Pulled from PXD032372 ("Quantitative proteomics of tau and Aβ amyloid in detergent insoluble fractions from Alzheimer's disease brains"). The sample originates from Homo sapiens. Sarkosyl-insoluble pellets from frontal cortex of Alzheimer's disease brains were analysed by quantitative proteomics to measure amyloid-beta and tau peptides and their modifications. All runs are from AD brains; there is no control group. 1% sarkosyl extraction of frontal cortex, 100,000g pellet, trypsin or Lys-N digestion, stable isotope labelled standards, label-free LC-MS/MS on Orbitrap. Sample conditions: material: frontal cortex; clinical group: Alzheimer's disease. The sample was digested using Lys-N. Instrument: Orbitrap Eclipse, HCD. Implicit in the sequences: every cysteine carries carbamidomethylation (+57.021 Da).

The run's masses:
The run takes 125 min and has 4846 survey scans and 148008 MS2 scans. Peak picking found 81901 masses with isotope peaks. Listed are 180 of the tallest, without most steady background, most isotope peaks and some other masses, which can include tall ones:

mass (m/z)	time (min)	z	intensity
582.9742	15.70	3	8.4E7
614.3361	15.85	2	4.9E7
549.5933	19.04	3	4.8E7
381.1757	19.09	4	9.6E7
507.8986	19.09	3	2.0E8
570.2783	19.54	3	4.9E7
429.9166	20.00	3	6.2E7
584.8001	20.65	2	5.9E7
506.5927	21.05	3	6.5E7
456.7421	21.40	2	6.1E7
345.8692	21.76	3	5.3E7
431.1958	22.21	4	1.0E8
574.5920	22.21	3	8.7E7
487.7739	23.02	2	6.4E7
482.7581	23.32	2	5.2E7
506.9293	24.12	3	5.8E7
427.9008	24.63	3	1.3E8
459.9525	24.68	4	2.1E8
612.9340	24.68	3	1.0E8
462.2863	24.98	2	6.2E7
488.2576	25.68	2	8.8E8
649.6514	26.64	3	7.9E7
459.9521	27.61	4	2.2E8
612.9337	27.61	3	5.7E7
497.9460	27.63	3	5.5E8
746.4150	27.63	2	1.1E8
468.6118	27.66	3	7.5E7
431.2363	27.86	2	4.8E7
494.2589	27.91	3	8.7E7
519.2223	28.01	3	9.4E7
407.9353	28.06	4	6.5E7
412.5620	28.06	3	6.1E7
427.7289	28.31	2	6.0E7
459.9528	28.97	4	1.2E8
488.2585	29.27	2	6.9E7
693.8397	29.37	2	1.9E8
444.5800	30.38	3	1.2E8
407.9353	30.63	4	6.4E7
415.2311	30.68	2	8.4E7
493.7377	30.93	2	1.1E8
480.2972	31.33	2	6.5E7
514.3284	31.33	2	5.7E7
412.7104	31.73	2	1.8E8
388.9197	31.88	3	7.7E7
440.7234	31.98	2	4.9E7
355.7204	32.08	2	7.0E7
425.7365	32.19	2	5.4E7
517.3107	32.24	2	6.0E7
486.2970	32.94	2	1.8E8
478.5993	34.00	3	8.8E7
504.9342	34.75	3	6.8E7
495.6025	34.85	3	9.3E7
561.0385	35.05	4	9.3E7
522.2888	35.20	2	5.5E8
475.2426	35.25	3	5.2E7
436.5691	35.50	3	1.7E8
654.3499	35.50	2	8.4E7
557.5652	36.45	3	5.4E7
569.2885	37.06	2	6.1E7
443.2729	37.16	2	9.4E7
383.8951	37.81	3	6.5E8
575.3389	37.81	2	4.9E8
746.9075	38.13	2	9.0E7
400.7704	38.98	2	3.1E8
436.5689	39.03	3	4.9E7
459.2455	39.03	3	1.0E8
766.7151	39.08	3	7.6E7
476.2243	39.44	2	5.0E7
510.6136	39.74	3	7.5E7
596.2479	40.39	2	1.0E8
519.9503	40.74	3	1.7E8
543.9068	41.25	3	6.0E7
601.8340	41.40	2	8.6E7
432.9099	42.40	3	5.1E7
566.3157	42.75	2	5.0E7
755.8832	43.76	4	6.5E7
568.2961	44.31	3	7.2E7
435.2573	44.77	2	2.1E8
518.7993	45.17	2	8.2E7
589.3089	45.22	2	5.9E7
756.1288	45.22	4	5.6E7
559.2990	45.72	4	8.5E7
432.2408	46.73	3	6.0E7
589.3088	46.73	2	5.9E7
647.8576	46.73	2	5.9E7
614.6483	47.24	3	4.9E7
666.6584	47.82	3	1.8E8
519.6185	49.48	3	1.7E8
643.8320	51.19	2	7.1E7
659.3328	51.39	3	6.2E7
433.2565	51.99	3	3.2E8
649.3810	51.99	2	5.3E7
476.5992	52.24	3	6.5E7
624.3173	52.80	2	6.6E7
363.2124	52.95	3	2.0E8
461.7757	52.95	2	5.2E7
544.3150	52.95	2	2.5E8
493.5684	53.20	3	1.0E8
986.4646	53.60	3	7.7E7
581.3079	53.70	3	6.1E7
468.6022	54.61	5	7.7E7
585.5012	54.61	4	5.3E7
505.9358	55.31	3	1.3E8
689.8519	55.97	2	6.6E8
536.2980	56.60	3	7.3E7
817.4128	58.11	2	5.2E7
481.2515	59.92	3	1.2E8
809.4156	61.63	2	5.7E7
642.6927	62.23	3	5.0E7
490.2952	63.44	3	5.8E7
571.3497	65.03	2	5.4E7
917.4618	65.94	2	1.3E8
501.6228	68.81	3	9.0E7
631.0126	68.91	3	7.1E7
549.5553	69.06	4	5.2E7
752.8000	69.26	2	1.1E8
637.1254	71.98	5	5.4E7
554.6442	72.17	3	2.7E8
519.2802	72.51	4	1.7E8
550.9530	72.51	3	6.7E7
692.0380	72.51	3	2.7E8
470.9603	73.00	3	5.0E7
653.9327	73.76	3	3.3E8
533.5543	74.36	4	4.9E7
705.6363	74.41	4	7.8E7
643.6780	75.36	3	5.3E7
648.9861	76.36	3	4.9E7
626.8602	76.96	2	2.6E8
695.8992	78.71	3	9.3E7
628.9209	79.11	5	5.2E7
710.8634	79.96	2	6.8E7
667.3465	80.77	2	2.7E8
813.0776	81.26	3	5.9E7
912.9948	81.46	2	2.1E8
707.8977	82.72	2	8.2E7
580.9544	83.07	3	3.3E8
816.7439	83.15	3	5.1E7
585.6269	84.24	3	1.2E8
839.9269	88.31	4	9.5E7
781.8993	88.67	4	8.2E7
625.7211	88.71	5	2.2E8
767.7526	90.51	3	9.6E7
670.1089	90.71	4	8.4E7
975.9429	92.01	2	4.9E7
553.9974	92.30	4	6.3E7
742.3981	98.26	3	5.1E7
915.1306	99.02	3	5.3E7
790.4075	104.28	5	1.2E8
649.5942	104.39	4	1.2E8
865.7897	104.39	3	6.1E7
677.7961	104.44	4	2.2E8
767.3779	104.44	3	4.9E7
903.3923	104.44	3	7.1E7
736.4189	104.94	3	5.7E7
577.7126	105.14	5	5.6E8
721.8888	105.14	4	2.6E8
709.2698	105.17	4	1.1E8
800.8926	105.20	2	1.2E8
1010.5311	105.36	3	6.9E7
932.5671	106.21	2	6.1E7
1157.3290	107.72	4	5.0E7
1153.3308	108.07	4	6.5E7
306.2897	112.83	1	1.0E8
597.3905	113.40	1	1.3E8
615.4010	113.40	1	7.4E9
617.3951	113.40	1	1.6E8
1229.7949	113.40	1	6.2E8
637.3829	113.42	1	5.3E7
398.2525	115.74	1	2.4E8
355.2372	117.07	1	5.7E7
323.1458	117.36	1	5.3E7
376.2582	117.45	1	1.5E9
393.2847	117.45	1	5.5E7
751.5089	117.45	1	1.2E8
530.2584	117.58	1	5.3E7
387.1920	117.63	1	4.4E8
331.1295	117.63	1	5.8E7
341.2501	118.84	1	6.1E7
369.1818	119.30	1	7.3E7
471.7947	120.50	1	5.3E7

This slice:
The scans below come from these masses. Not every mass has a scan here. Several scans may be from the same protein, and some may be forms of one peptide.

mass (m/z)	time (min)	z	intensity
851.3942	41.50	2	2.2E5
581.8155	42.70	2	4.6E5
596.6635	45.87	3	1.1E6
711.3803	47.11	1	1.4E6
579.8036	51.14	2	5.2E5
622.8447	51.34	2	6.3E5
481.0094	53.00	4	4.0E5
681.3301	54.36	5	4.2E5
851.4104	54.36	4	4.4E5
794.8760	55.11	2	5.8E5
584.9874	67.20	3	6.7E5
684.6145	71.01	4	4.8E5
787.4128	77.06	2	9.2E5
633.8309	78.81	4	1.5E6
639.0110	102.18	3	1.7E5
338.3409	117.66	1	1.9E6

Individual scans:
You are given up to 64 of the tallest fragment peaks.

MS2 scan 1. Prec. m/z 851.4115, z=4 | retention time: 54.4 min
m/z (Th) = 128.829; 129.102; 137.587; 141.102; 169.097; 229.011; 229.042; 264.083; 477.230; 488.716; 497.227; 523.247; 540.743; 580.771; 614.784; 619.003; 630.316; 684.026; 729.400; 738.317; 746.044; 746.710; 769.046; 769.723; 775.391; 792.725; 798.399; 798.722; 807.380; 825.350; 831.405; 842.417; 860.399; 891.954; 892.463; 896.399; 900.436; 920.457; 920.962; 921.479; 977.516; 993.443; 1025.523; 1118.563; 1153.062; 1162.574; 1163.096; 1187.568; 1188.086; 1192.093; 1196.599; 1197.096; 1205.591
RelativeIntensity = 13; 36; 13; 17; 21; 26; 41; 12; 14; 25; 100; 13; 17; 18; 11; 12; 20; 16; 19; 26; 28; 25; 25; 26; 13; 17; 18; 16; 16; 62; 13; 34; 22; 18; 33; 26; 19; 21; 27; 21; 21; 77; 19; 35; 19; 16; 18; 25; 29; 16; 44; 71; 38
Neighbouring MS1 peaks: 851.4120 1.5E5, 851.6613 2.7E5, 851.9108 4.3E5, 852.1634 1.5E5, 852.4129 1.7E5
Assigned peaks: {"y10^2": 497.23, "y10": 993.44, "b23-17^2": 1197.10, "y8": 825.35, "b23-18^2": 1196.60, "b23^2": 1205.59, "b21^2": 1118.56, "b15^2": 842.42, "b16^2 iso1": 892.46, "b21^3": 746.04, "b17^2 iso1": 920.96, "y9": 896.40, "y7": 738.32, "y10-17^2": 488.72, "y18^2": 860.40, "b17^2": 920.46, "int(AP)": 169.10, "b11^2": 630.32, "b19^2": 1025.52, "b22-18^2": 1153.06, "b6": 729.40, "b16^2": 891.95, "b10^2": 580.77, "y11^2": 540.74, "int(AP-28)": 141.10, "b19^3": 684.03, "y4": 477.23}
Best match: KRFPEAPSCSVSISHVGPIADSSPASSSSKSQD [0.90]

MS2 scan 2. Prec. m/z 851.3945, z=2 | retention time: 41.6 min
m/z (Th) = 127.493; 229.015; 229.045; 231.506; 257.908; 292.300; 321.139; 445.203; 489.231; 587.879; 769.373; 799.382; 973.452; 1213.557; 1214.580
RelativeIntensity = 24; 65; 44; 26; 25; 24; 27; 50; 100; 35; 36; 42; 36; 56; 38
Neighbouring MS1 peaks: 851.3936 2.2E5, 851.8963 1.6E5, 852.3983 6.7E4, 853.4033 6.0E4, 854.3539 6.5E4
Assigned peaks: {"y6": 489.23, "b11": 1213.56, "b4": 445.20, "b7": 799.38, "y4": 321.14}
Best match: KNSDPWAASQQPASSAG [0.90]

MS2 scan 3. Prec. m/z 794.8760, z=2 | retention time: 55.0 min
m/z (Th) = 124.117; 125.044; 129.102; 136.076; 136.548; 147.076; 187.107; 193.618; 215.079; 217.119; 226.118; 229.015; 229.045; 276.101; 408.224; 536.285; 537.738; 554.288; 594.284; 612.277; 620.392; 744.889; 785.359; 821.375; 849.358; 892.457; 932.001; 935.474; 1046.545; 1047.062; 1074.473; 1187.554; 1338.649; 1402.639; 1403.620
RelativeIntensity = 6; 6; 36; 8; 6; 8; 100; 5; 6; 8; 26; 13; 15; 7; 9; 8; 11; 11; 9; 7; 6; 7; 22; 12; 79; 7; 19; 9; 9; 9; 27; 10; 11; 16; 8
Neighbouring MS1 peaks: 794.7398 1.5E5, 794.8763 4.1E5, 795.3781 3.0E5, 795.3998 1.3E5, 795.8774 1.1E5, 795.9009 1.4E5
Assigned peaks: {"y2": 187.11, "b8": 849.36, "b10": 1074.47, "int(PQ)": 226.12, "b8-64": 785.36, "b13": 1402.64, "b10^2": 537.74, "b13-64": 1338.65, "b11": 1187.55, "b11^2": 594.28}
Best match: KM(+15.99)ADCGGLPQISQPA [0.90]

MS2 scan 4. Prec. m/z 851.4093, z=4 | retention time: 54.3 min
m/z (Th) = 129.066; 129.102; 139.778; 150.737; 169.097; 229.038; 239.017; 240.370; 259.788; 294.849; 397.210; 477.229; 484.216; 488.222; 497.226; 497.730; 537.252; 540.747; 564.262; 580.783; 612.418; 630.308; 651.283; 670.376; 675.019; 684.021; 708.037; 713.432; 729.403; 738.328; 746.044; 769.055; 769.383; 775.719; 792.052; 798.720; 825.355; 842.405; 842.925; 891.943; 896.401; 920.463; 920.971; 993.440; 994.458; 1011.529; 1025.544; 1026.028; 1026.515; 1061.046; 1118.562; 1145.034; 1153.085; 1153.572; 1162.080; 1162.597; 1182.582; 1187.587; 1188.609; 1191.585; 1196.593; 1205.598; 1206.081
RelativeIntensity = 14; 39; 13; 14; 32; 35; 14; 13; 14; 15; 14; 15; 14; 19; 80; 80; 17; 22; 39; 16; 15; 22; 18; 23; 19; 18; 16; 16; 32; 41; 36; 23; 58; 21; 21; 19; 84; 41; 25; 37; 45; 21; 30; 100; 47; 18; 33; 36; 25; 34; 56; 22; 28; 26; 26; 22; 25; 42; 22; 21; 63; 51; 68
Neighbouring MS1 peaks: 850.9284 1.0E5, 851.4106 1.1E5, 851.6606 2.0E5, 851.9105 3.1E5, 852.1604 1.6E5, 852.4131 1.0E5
The same precursor as scan 1 and at about the same time. Recurring here: that scan's b23^2, y4, y7, y8, y9, y10, y10^2 and y11^2.
Assigned peaks: {"y10": 993.44, "y8": 825.36, "y10^2 iso1": 497.73, "y10^2": 497.23, "b23-18^2": 1196.59, "b21^2": 1118.56, "b23^2": 1205.60, "y9": 896.40, "y7": 738.33, "b15^2": 842.41, "y5": 564.26, "b16^2": 891.94, "b21^3": 746.04, "b20^2": 1061.05, "b19^2": 1025.54, "b6": 729.40, "int(AP)": 169.10, "b17^2 iso1": 920.97, "b22-18^2": 1153.09, "b22^2": 1162.08, "b22-17^2": 1153.57, "b11^2": 630.31, "y11^2": 540.75, "b17^2": 920.46, "y10-18^2": 488.22, "y6": 651.28, "b19^3": 684.02, "b10^2": 580.78, "y4": 477.23, "int(PIAD)": 397.21}
Best match: KRFPEAPSCSVSISHVGPIADSSPASSSSKSQD [0.99]

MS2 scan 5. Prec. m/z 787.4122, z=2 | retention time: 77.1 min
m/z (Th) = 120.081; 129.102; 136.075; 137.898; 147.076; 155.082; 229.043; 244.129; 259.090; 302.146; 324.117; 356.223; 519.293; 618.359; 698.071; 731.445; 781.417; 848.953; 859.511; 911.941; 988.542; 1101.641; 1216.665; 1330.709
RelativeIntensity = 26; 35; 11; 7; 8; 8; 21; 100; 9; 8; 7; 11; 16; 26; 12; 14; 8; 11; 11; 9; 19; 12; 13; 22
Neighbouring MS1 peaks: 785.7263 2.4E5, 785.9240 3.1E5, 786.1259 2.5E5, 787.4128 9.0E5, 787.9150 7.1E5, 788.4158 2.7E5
Assigned peaks: {"y3": 244.13, "b5": 618.36, "b11": 1330.71, "b8": 988.54, "b4": 519.29, "b6": 731.45, "b10": 1216.67, "b9": 1101.64, "b3": 356.22, "imm(Y)": 136.08, "b7": 859.51, "int(PG)": 155.08, "y2": 147.08}
Best match: KNIYVLQELDNPGA [0.99]

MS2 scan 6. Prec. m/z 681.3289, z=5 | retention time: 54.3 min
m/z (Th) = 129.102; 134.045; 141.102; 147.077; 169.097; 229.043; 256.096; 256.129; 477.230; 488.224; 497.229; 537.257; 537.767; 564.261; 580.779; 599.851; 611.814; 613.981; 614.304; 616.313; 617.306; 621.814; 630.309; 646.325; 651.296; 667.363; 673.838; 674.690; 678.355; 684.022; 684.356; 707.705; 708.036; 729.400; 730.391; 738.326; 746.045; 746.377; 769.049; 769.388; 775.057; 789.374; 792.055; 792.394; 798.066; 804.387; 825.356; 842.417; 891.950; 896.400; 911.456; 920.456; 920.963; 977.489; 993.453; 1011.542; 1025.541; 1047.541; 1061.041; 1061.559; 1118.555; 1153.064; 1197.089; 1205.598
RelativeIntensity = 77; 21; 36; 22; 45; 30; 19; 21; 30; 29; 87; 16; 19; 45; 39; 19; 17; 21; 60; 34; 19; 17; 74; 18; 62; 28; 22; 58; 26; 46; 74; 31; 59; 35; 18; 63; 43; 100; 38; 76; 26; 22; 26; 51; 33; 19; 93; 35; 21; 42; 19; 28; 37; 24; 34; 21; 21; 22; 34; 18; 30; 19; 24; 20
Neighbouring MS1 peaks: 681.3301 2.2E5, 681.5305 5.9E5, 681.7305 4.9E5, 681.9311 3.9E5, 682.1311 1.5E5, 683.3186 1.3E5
The same neutral mass as scan 4, in a different charge state and at about the same time. Shared peaks include scan 4's y4, y5, y6, y7, y8, y9, y10 and y10^2.
Assigned peaks: {"b21^3 iso1": 746.38, "y8": 825.36, "y10^2": 497.23, "b11^2": 630.31, "b19^3 iso1": 684.36, "y7": 738.33, "y6": 651.30, "b20^3 iso1": 708.04, "b19^3": 684.02, "int(AP)": 169.10, "y5": 564.26, "b21^3": 746.05, "y9": 896.40, "b10^2": 580.78, "b17^2 iso1": 920.96, "int(AP-28)": 141.10, "b6": 729.40, "b15^2": 842.42, "b20^2": 1061.04, "y10": 993.45, "b20^3": 707.71, "y4": 477.23, "b21^2": 1118.56, "y10-18^2": 488.22, "b17^2": 920.46, "b22^3": 775.06, "b23-17^2": 1197.09, "b12^2": 673.84, "b19^2": 1025.54, "b17^3": 613.98, "b16^2": 891.95, "y1": 134.05, "int(APS)": 256.13, "b23^2": 1205.60, "b17-18^2": 911.46, "b22-18^2": 1153.06, "b18^3": 646.33, "b9^2": 537.26}
Best match: KRFPEAPSCSVSISHVGPIADSSPASSSSKSQD [0.99]

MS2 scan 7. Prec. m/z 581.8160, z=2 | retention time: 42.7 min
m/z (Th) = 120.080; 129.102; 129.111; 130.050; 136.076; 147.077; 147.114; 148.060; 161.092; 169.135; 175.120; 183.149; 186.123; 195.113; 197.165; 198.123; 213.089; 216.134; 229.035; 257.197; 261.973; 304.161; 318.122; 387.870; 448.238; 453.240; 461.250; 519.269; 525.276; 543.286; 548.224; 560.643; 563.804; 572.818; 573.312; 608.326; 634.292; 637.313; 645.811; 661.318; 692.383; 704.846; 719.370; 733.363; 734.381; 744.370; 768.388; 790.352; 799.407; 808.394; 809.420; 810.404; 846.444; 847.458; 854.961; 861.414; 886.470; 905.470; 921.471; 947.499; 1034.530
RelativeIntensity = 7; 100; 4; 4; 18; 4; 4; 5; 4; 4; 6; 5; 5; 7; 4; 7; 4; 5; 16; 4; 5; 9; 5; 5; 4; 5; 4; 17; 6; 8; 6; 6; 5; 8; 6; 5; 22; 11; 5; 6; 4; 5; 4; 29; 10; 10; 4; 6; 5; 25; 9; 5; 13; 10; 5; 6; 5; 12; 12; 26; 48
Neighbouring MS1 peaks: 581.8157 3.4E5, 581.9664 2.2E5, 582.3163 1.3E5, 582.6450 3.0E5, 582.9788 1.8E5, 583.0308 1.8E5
Assigned peaks: {"y9": 1034.53, "y6": 733.36, "y8": 947.50, "y5": 634.29, "y4": 519.27, "y7": 846.44, "parent-18^2": 572.82, "b2-18": 198.12, "y1": 175.12, "parent-17^2": 573.31, "b2": 216.13, "y2-17": 318.12, "y3": 448.24}
Best match: KSTLVDALCR [0.99]

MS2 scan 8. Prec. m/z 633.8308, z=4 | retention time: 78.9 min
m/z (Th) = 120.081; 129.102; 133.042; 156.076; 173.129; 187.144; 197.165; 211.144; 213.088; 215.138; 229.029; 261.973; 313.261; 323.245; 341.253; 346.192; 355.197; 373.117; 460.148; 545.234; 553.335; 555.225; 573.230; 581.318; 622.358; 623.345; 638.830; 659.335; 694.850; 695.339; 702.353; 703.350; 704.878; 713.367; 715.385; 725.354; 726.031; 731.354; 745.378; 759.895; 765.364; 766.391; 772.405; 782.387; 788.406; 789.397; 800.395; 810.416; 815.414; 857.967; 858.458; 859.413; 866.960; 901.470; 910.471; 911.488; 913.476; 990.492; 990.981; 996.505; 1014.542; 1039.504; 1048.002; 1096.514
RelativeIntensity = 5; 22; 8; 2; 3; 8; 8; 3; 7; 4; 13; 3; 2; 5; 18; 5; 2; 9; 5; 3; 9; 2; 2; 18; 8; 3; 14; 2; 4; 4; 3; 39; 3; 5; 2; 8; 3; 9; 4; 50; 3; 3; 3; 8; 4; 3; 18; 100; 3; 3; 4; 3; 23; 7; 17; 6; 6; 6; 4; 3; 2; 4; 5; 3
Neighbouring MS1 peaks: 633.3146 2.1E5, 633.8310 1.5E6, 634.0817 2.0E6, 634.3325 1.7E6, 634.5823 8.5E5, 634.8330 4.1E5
Assigned peaks: {"y13^2": 810.42, "y12^2": 759.90, "y11^2": 703.35, "y14^2": 866.96, "b7": 800.40, "y9^2": 581.32, "b3": 341.25, "y15^2": 910.47, "y10^2": 638.83, "b5": 553.34, "int(PDC)": 373.12, "y18^3": 731.35, "imm(C(cam))": 133.04, "b7-18": 782.39, "int(LT-28)": 187.14, "int(PD)": 213.09, "y7": 901.47, "y16^2": 990.49, "b8": 913.48, "y17^2": 1048.00, "b3-18": 323.25, "b6": 713.37, "imm(F)": 120.08, "int(PDCS)": 460.15, "y14-17^2": 858.46, "int(LT)": 215.14, "y6": 745.38, "y17-17^2": 1039.50, "y11-17^2": 694.85, "a7": 772.41, "y14-18^2": 857.97, "b2-17": 211.14, "y18^2": 1096.51, "b9-18": 996.51, "a3": 313.26, "b9": 1014.54, "int(PDCSL)": 573.23}
Best match: KVIPDCSLTLEDFLRYRHQAA [0.99]

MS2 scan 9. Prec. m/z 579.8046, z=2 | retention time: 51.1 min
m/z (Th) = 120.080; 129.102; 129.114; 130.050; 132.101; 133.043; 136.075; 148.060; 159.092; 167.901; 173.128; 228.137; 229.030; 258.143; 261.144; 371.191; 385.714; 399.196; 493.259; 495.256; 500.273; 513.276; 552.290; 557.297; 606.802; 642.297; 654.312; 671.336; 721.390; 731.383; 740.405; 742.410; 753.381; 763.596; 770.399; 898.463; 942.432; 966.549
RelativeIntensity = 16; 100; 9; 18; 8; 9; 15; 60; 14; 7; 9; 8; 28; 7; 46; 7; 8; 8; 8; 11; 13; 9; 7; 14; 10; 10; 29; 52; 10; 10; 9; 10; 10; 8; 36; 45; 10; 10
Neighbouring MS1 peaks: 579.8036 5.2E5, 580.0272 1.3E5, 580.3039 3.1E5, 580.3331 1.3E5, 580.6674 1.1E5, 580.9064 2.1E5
Assigned peaks: {"y1": 148.06, "b6": 671.34, "y2": 261.14, "b8": 898.46, "b7": 770.40, "b6-17": 654.31, "y1-18": 130.05, "b5": 557.30, "b4": 500.27, "y6-17": 642.30, "a7": 742.41, "b7-17": 753.38, "int(GNVQ)": 399.20, "y3-18": 371.19, "b2": 258.14}
Best match: KEEIGNVQLE [0.99]

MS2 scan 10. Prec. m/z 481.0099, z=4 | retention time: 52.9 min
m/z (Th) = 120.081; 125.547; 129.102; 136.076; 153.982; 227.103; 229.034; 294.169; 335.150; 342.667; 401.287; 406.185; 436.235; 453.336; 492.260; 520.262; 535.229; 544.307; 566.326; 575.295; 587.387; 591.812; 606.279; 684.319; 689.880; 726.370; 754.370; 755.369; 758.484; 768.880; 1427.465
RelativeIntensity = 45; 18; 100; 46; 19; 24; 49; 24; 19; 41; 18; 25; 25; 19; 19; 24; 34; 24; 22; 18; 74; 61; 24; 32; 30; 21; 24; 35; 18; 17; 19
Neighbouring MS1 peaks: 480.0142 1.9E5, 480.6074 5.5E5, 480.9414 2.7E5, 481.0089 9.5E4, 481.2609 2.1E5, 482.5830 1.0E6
Assigned peaks: {"y10^2": 591.81, "y4": 535.23, "y12^2": 689.88, "y3": 406.19, "b9^2": 566.33, "y2": 335.15}
Best match: KIWDPVHRVALAEACR [0.90]

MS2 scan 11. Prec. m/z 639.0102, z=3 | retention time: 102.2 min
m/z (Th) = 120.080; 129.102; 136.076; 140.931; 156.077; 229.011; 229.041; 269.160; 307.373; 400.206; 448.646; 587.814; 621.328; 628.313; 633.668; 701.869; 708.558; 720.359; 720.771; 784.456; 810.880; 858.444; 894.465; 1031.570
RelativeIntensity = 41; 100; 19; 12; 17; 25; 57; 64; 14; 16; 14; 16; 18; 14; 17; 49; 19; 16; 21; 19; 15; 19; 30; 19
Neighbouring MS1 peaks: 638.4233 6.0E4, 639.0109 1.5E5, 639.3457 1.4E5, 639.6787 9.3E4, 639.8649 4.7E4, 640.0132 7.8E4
Assigned peaks: {"y2": 269.16, "b13^2": 701.87, "b3-18^2": 120.08, "y15^2": 858.44, "b11^2": 587.81, "y5": 628.31}
Best match: KAGDLRDTGIFLDLMHL [0.90]

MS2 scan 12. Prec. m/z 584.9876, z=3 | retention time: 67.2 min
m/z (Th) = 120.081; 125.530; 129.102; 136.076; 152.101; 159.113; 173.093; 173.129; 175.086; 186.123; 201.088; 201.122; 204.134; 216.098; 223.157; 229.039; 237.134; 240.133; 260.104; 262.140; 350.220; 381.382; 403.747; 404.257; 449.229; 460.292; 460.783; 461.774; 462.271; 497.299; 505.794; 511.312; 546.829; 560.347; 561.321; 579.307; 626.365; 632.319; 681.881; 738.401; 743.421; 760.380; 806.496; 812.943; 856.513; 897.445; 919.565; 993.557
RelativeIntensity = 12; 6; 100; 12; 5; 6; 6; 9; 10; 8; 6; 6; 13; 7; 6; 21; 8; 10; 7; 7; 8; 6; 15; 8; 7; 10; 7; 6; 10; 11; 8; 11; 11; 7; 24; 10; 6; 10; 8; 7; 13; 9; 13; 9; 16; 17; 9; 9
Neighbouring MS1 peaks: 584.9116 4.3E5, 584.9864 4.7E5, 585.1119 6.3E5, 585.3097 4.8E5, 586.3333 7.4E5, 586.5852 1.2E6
Assigned peaks: {"b10^2": 561.32, "y7": 897.45, "b8": 856.51, "b7": 743.42, "b9^2": 497.30, "parent-17^3": 579.31, "y5": 632.32, "y14^2": 812.94, "b9": 993.56, "y6": 760.38, "b12^2": 681.88, "b2": 186.12, "y2": 262.14, "y7^2": 449.23}
Best match: KGELTTLIHQLQEKD [0.99]

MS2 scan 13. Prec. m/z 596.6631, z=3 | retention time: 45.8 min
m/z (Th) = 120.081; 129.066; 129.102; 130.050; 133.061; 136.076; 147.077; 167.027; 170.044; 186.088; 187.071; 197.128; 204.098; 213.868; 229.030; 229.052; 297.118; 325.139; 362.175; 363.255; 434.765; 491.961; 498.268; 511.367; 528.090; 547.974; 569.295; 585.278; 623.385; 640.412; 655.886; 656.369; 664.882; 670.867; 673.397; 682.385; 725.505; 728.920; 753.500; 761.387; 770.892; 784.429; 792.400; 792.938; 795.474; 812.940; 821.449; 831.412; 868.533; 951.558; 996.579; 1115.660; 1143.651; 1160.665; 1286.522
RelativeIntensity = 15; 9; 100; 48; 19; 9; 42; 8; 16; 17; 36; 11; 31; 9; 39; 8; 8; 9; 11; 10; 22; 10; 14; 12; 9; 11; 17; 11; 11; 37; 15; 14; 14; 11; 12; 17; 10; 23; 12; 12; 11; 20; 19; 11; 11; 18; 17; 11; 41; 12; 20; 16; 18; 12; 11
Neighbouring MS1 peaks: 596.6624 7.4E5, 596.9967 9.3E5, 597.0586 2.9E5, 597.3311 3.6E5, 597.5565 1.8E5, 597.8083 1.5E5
Assigned peaks: {"y1-17": 130.05, "y1": 147.08, "b7": 868.53, "b5": 640.41, "y2-17": 187.07, "y2": 204.10, "b12^2": 728.92, "b7^2": 434.77, "b13-17^2": 784.43, "b8": 996.58, "y7": 792.40, "b14-17^2": 812.94, "b9": 1143.65, "b14^2": 821.45, "y2-18": 186.09, "a9": 1115.66, "imm(F)": 120.08, "b11-18^2": 655.89, "b11^2": 664.88, "b11-17^2": 656.37, "b6": 753.50, "b4": 511.37, "b5-17": 623.39, "b13^2": 792.94, "a6": 725.51, "y1-18": 129.07}
Best match: KRILELDQFKGQQGQ [0.99]

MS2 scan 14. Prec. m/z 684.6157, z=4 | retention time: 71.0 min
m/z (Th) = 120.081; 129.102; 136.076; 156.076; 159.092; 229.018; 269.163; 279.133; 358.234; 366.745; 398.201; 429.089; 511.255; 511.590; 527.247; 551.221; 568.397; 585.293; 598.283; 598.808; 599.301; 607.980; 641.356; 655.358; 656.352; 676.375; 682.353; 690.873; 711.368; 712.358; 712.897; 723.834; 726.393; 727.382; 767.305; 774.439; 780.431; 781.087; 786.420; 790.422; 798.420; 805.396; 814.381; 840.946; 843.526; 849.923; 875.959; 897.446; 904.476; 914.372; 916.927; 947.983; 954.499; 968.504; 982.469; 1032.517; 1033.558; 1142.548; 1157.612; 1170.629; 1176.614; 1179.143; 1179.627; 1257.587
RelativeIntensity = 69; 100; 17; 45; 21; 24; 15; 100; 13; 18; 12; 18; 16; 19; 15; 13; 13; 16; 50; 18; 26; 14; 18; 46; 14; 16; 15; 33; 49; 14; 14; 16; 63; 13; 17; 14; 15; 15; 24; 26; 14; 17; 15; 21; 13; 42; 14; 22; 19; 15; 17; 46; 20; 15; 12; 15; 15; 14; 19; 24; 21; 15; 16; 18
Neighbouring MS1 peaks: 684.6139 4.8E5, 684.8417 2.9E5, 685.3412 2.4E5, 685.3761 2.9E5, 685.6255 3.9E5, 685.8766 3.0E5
Assigned peaks: {"imm(F)": 120.08, "b13^2": 726.39, "y5": 598.28, "y6": 711.37, "b11^2": 655.36, "y1": 156.08, "b12^2": 690.87, "b14^2": 790.42, "b15^2": 840.95, "b18-18^2": 954.50, "b10^2": 598.81, "y9": 968.50, "y4": 527.25, "y2": 269.16, "b12-17^2": 682.35, "y3": 398.20}
Best match: KAQIQQFHSQIAAQTSASVLAEELH [0.90]

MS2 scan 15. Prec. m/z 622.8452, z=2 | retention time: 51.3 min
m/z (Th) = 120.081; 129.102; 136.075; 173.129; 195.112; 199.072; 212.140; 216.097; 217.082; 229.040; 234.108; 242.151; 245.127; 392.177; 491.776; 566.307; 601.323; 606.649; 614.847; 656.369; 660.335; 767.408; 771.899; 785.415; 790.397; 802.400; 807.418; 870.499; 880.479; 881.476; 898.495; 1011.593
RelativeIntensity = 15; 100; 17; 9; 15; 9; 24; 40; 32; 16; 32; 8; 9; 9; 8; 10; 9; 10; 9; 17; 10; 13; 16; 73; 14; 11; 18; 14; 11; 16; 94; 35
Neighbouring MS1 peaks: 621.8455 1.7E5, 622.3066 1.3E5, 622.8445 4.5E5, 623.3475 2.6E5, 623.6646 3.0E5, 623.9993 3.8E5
Assigned peaks: {"b8": 898.50, "b7": 785.42, "y2-18": 216.10, "b9": 1011.59, "y2-17": 217.08, "y2": 234.11, "b6": 656.37, "b8-17": 881.48, "a8": 870.50, "b7-18": 767.41, "b8-18": 880.48, "int(IQ)": 242.15}
Best match: KAQQSLELIQS [0.90]

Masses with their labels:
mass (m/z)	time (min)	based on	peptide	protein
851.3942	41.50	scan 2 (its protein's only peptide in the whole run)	KNSDPWAASQQPASSAG	EPN2 (rests on one peptide)
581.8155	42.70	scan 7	KSTLVDALCR	TPP2
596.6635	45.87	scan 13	KRILELDQFKGQQGQ	XRCC6
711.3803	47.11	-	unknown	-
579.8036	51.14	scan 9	KEEIGNVQLE	KTN1
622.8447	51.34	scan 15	KAQQSLELIQS	KTN1
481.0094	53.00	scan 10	KIWDPVHRVALAEACR	TPP2
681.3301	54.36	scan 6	KRFPEAPSCSVSISHVGPIADSSPASSSSKSQD	PHF24
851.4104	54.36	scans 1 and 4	KRFPEAPSCSVSISHVGPIADSSPASSSSKSQD	PHF24
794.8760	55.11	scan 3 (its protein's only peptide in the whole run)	KM(+15.99)ADCGGLPQISQPA	NDRG1 (rests on one peptide)
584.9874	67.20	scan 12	KGELTTLIHQLQEKD	KTN1
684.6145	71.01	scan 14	KAQIQQFHSQIAAQTSASVLAEELH	KTN1
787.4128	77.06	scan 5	KNIYVLQELDNPGA	XRCC6
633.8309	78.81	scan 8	KVIPDCSLTLEDFLRYRHQAA	PHF24
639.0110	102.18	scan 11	KAGDLRDTGIFLDLMHL	XRCC6
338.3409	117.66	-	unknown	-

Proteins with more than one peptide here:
- Scans 1, 4, 6 and 8: 2 peptides of PHD finger protein 24 (PHF24, Q9UPV7). These scans cover residues 211-231 and 326-358 of its 400 residues.
- Scans 5, 11 and 13: 3 peptides of X-ray repair cross-complementing protein 6 (XRCC6, P12956). These scans cover residues 100-128 and 189-205 of its 609 residues.
- Scans 7 and 10: 2 peptides of Tripeptidyl-peptidase 2 (TPP2, P29144). These scans cover residues 136-151 and 1117-1126 of its 1249 residues.
- Scans 9, 12, 14 and 15: 4 peptides of Kinectin (KTN1, Q86UP2). These scans cover residues 324-338, 582-606, 842-851 and 1285-1295 of its 1357 residues.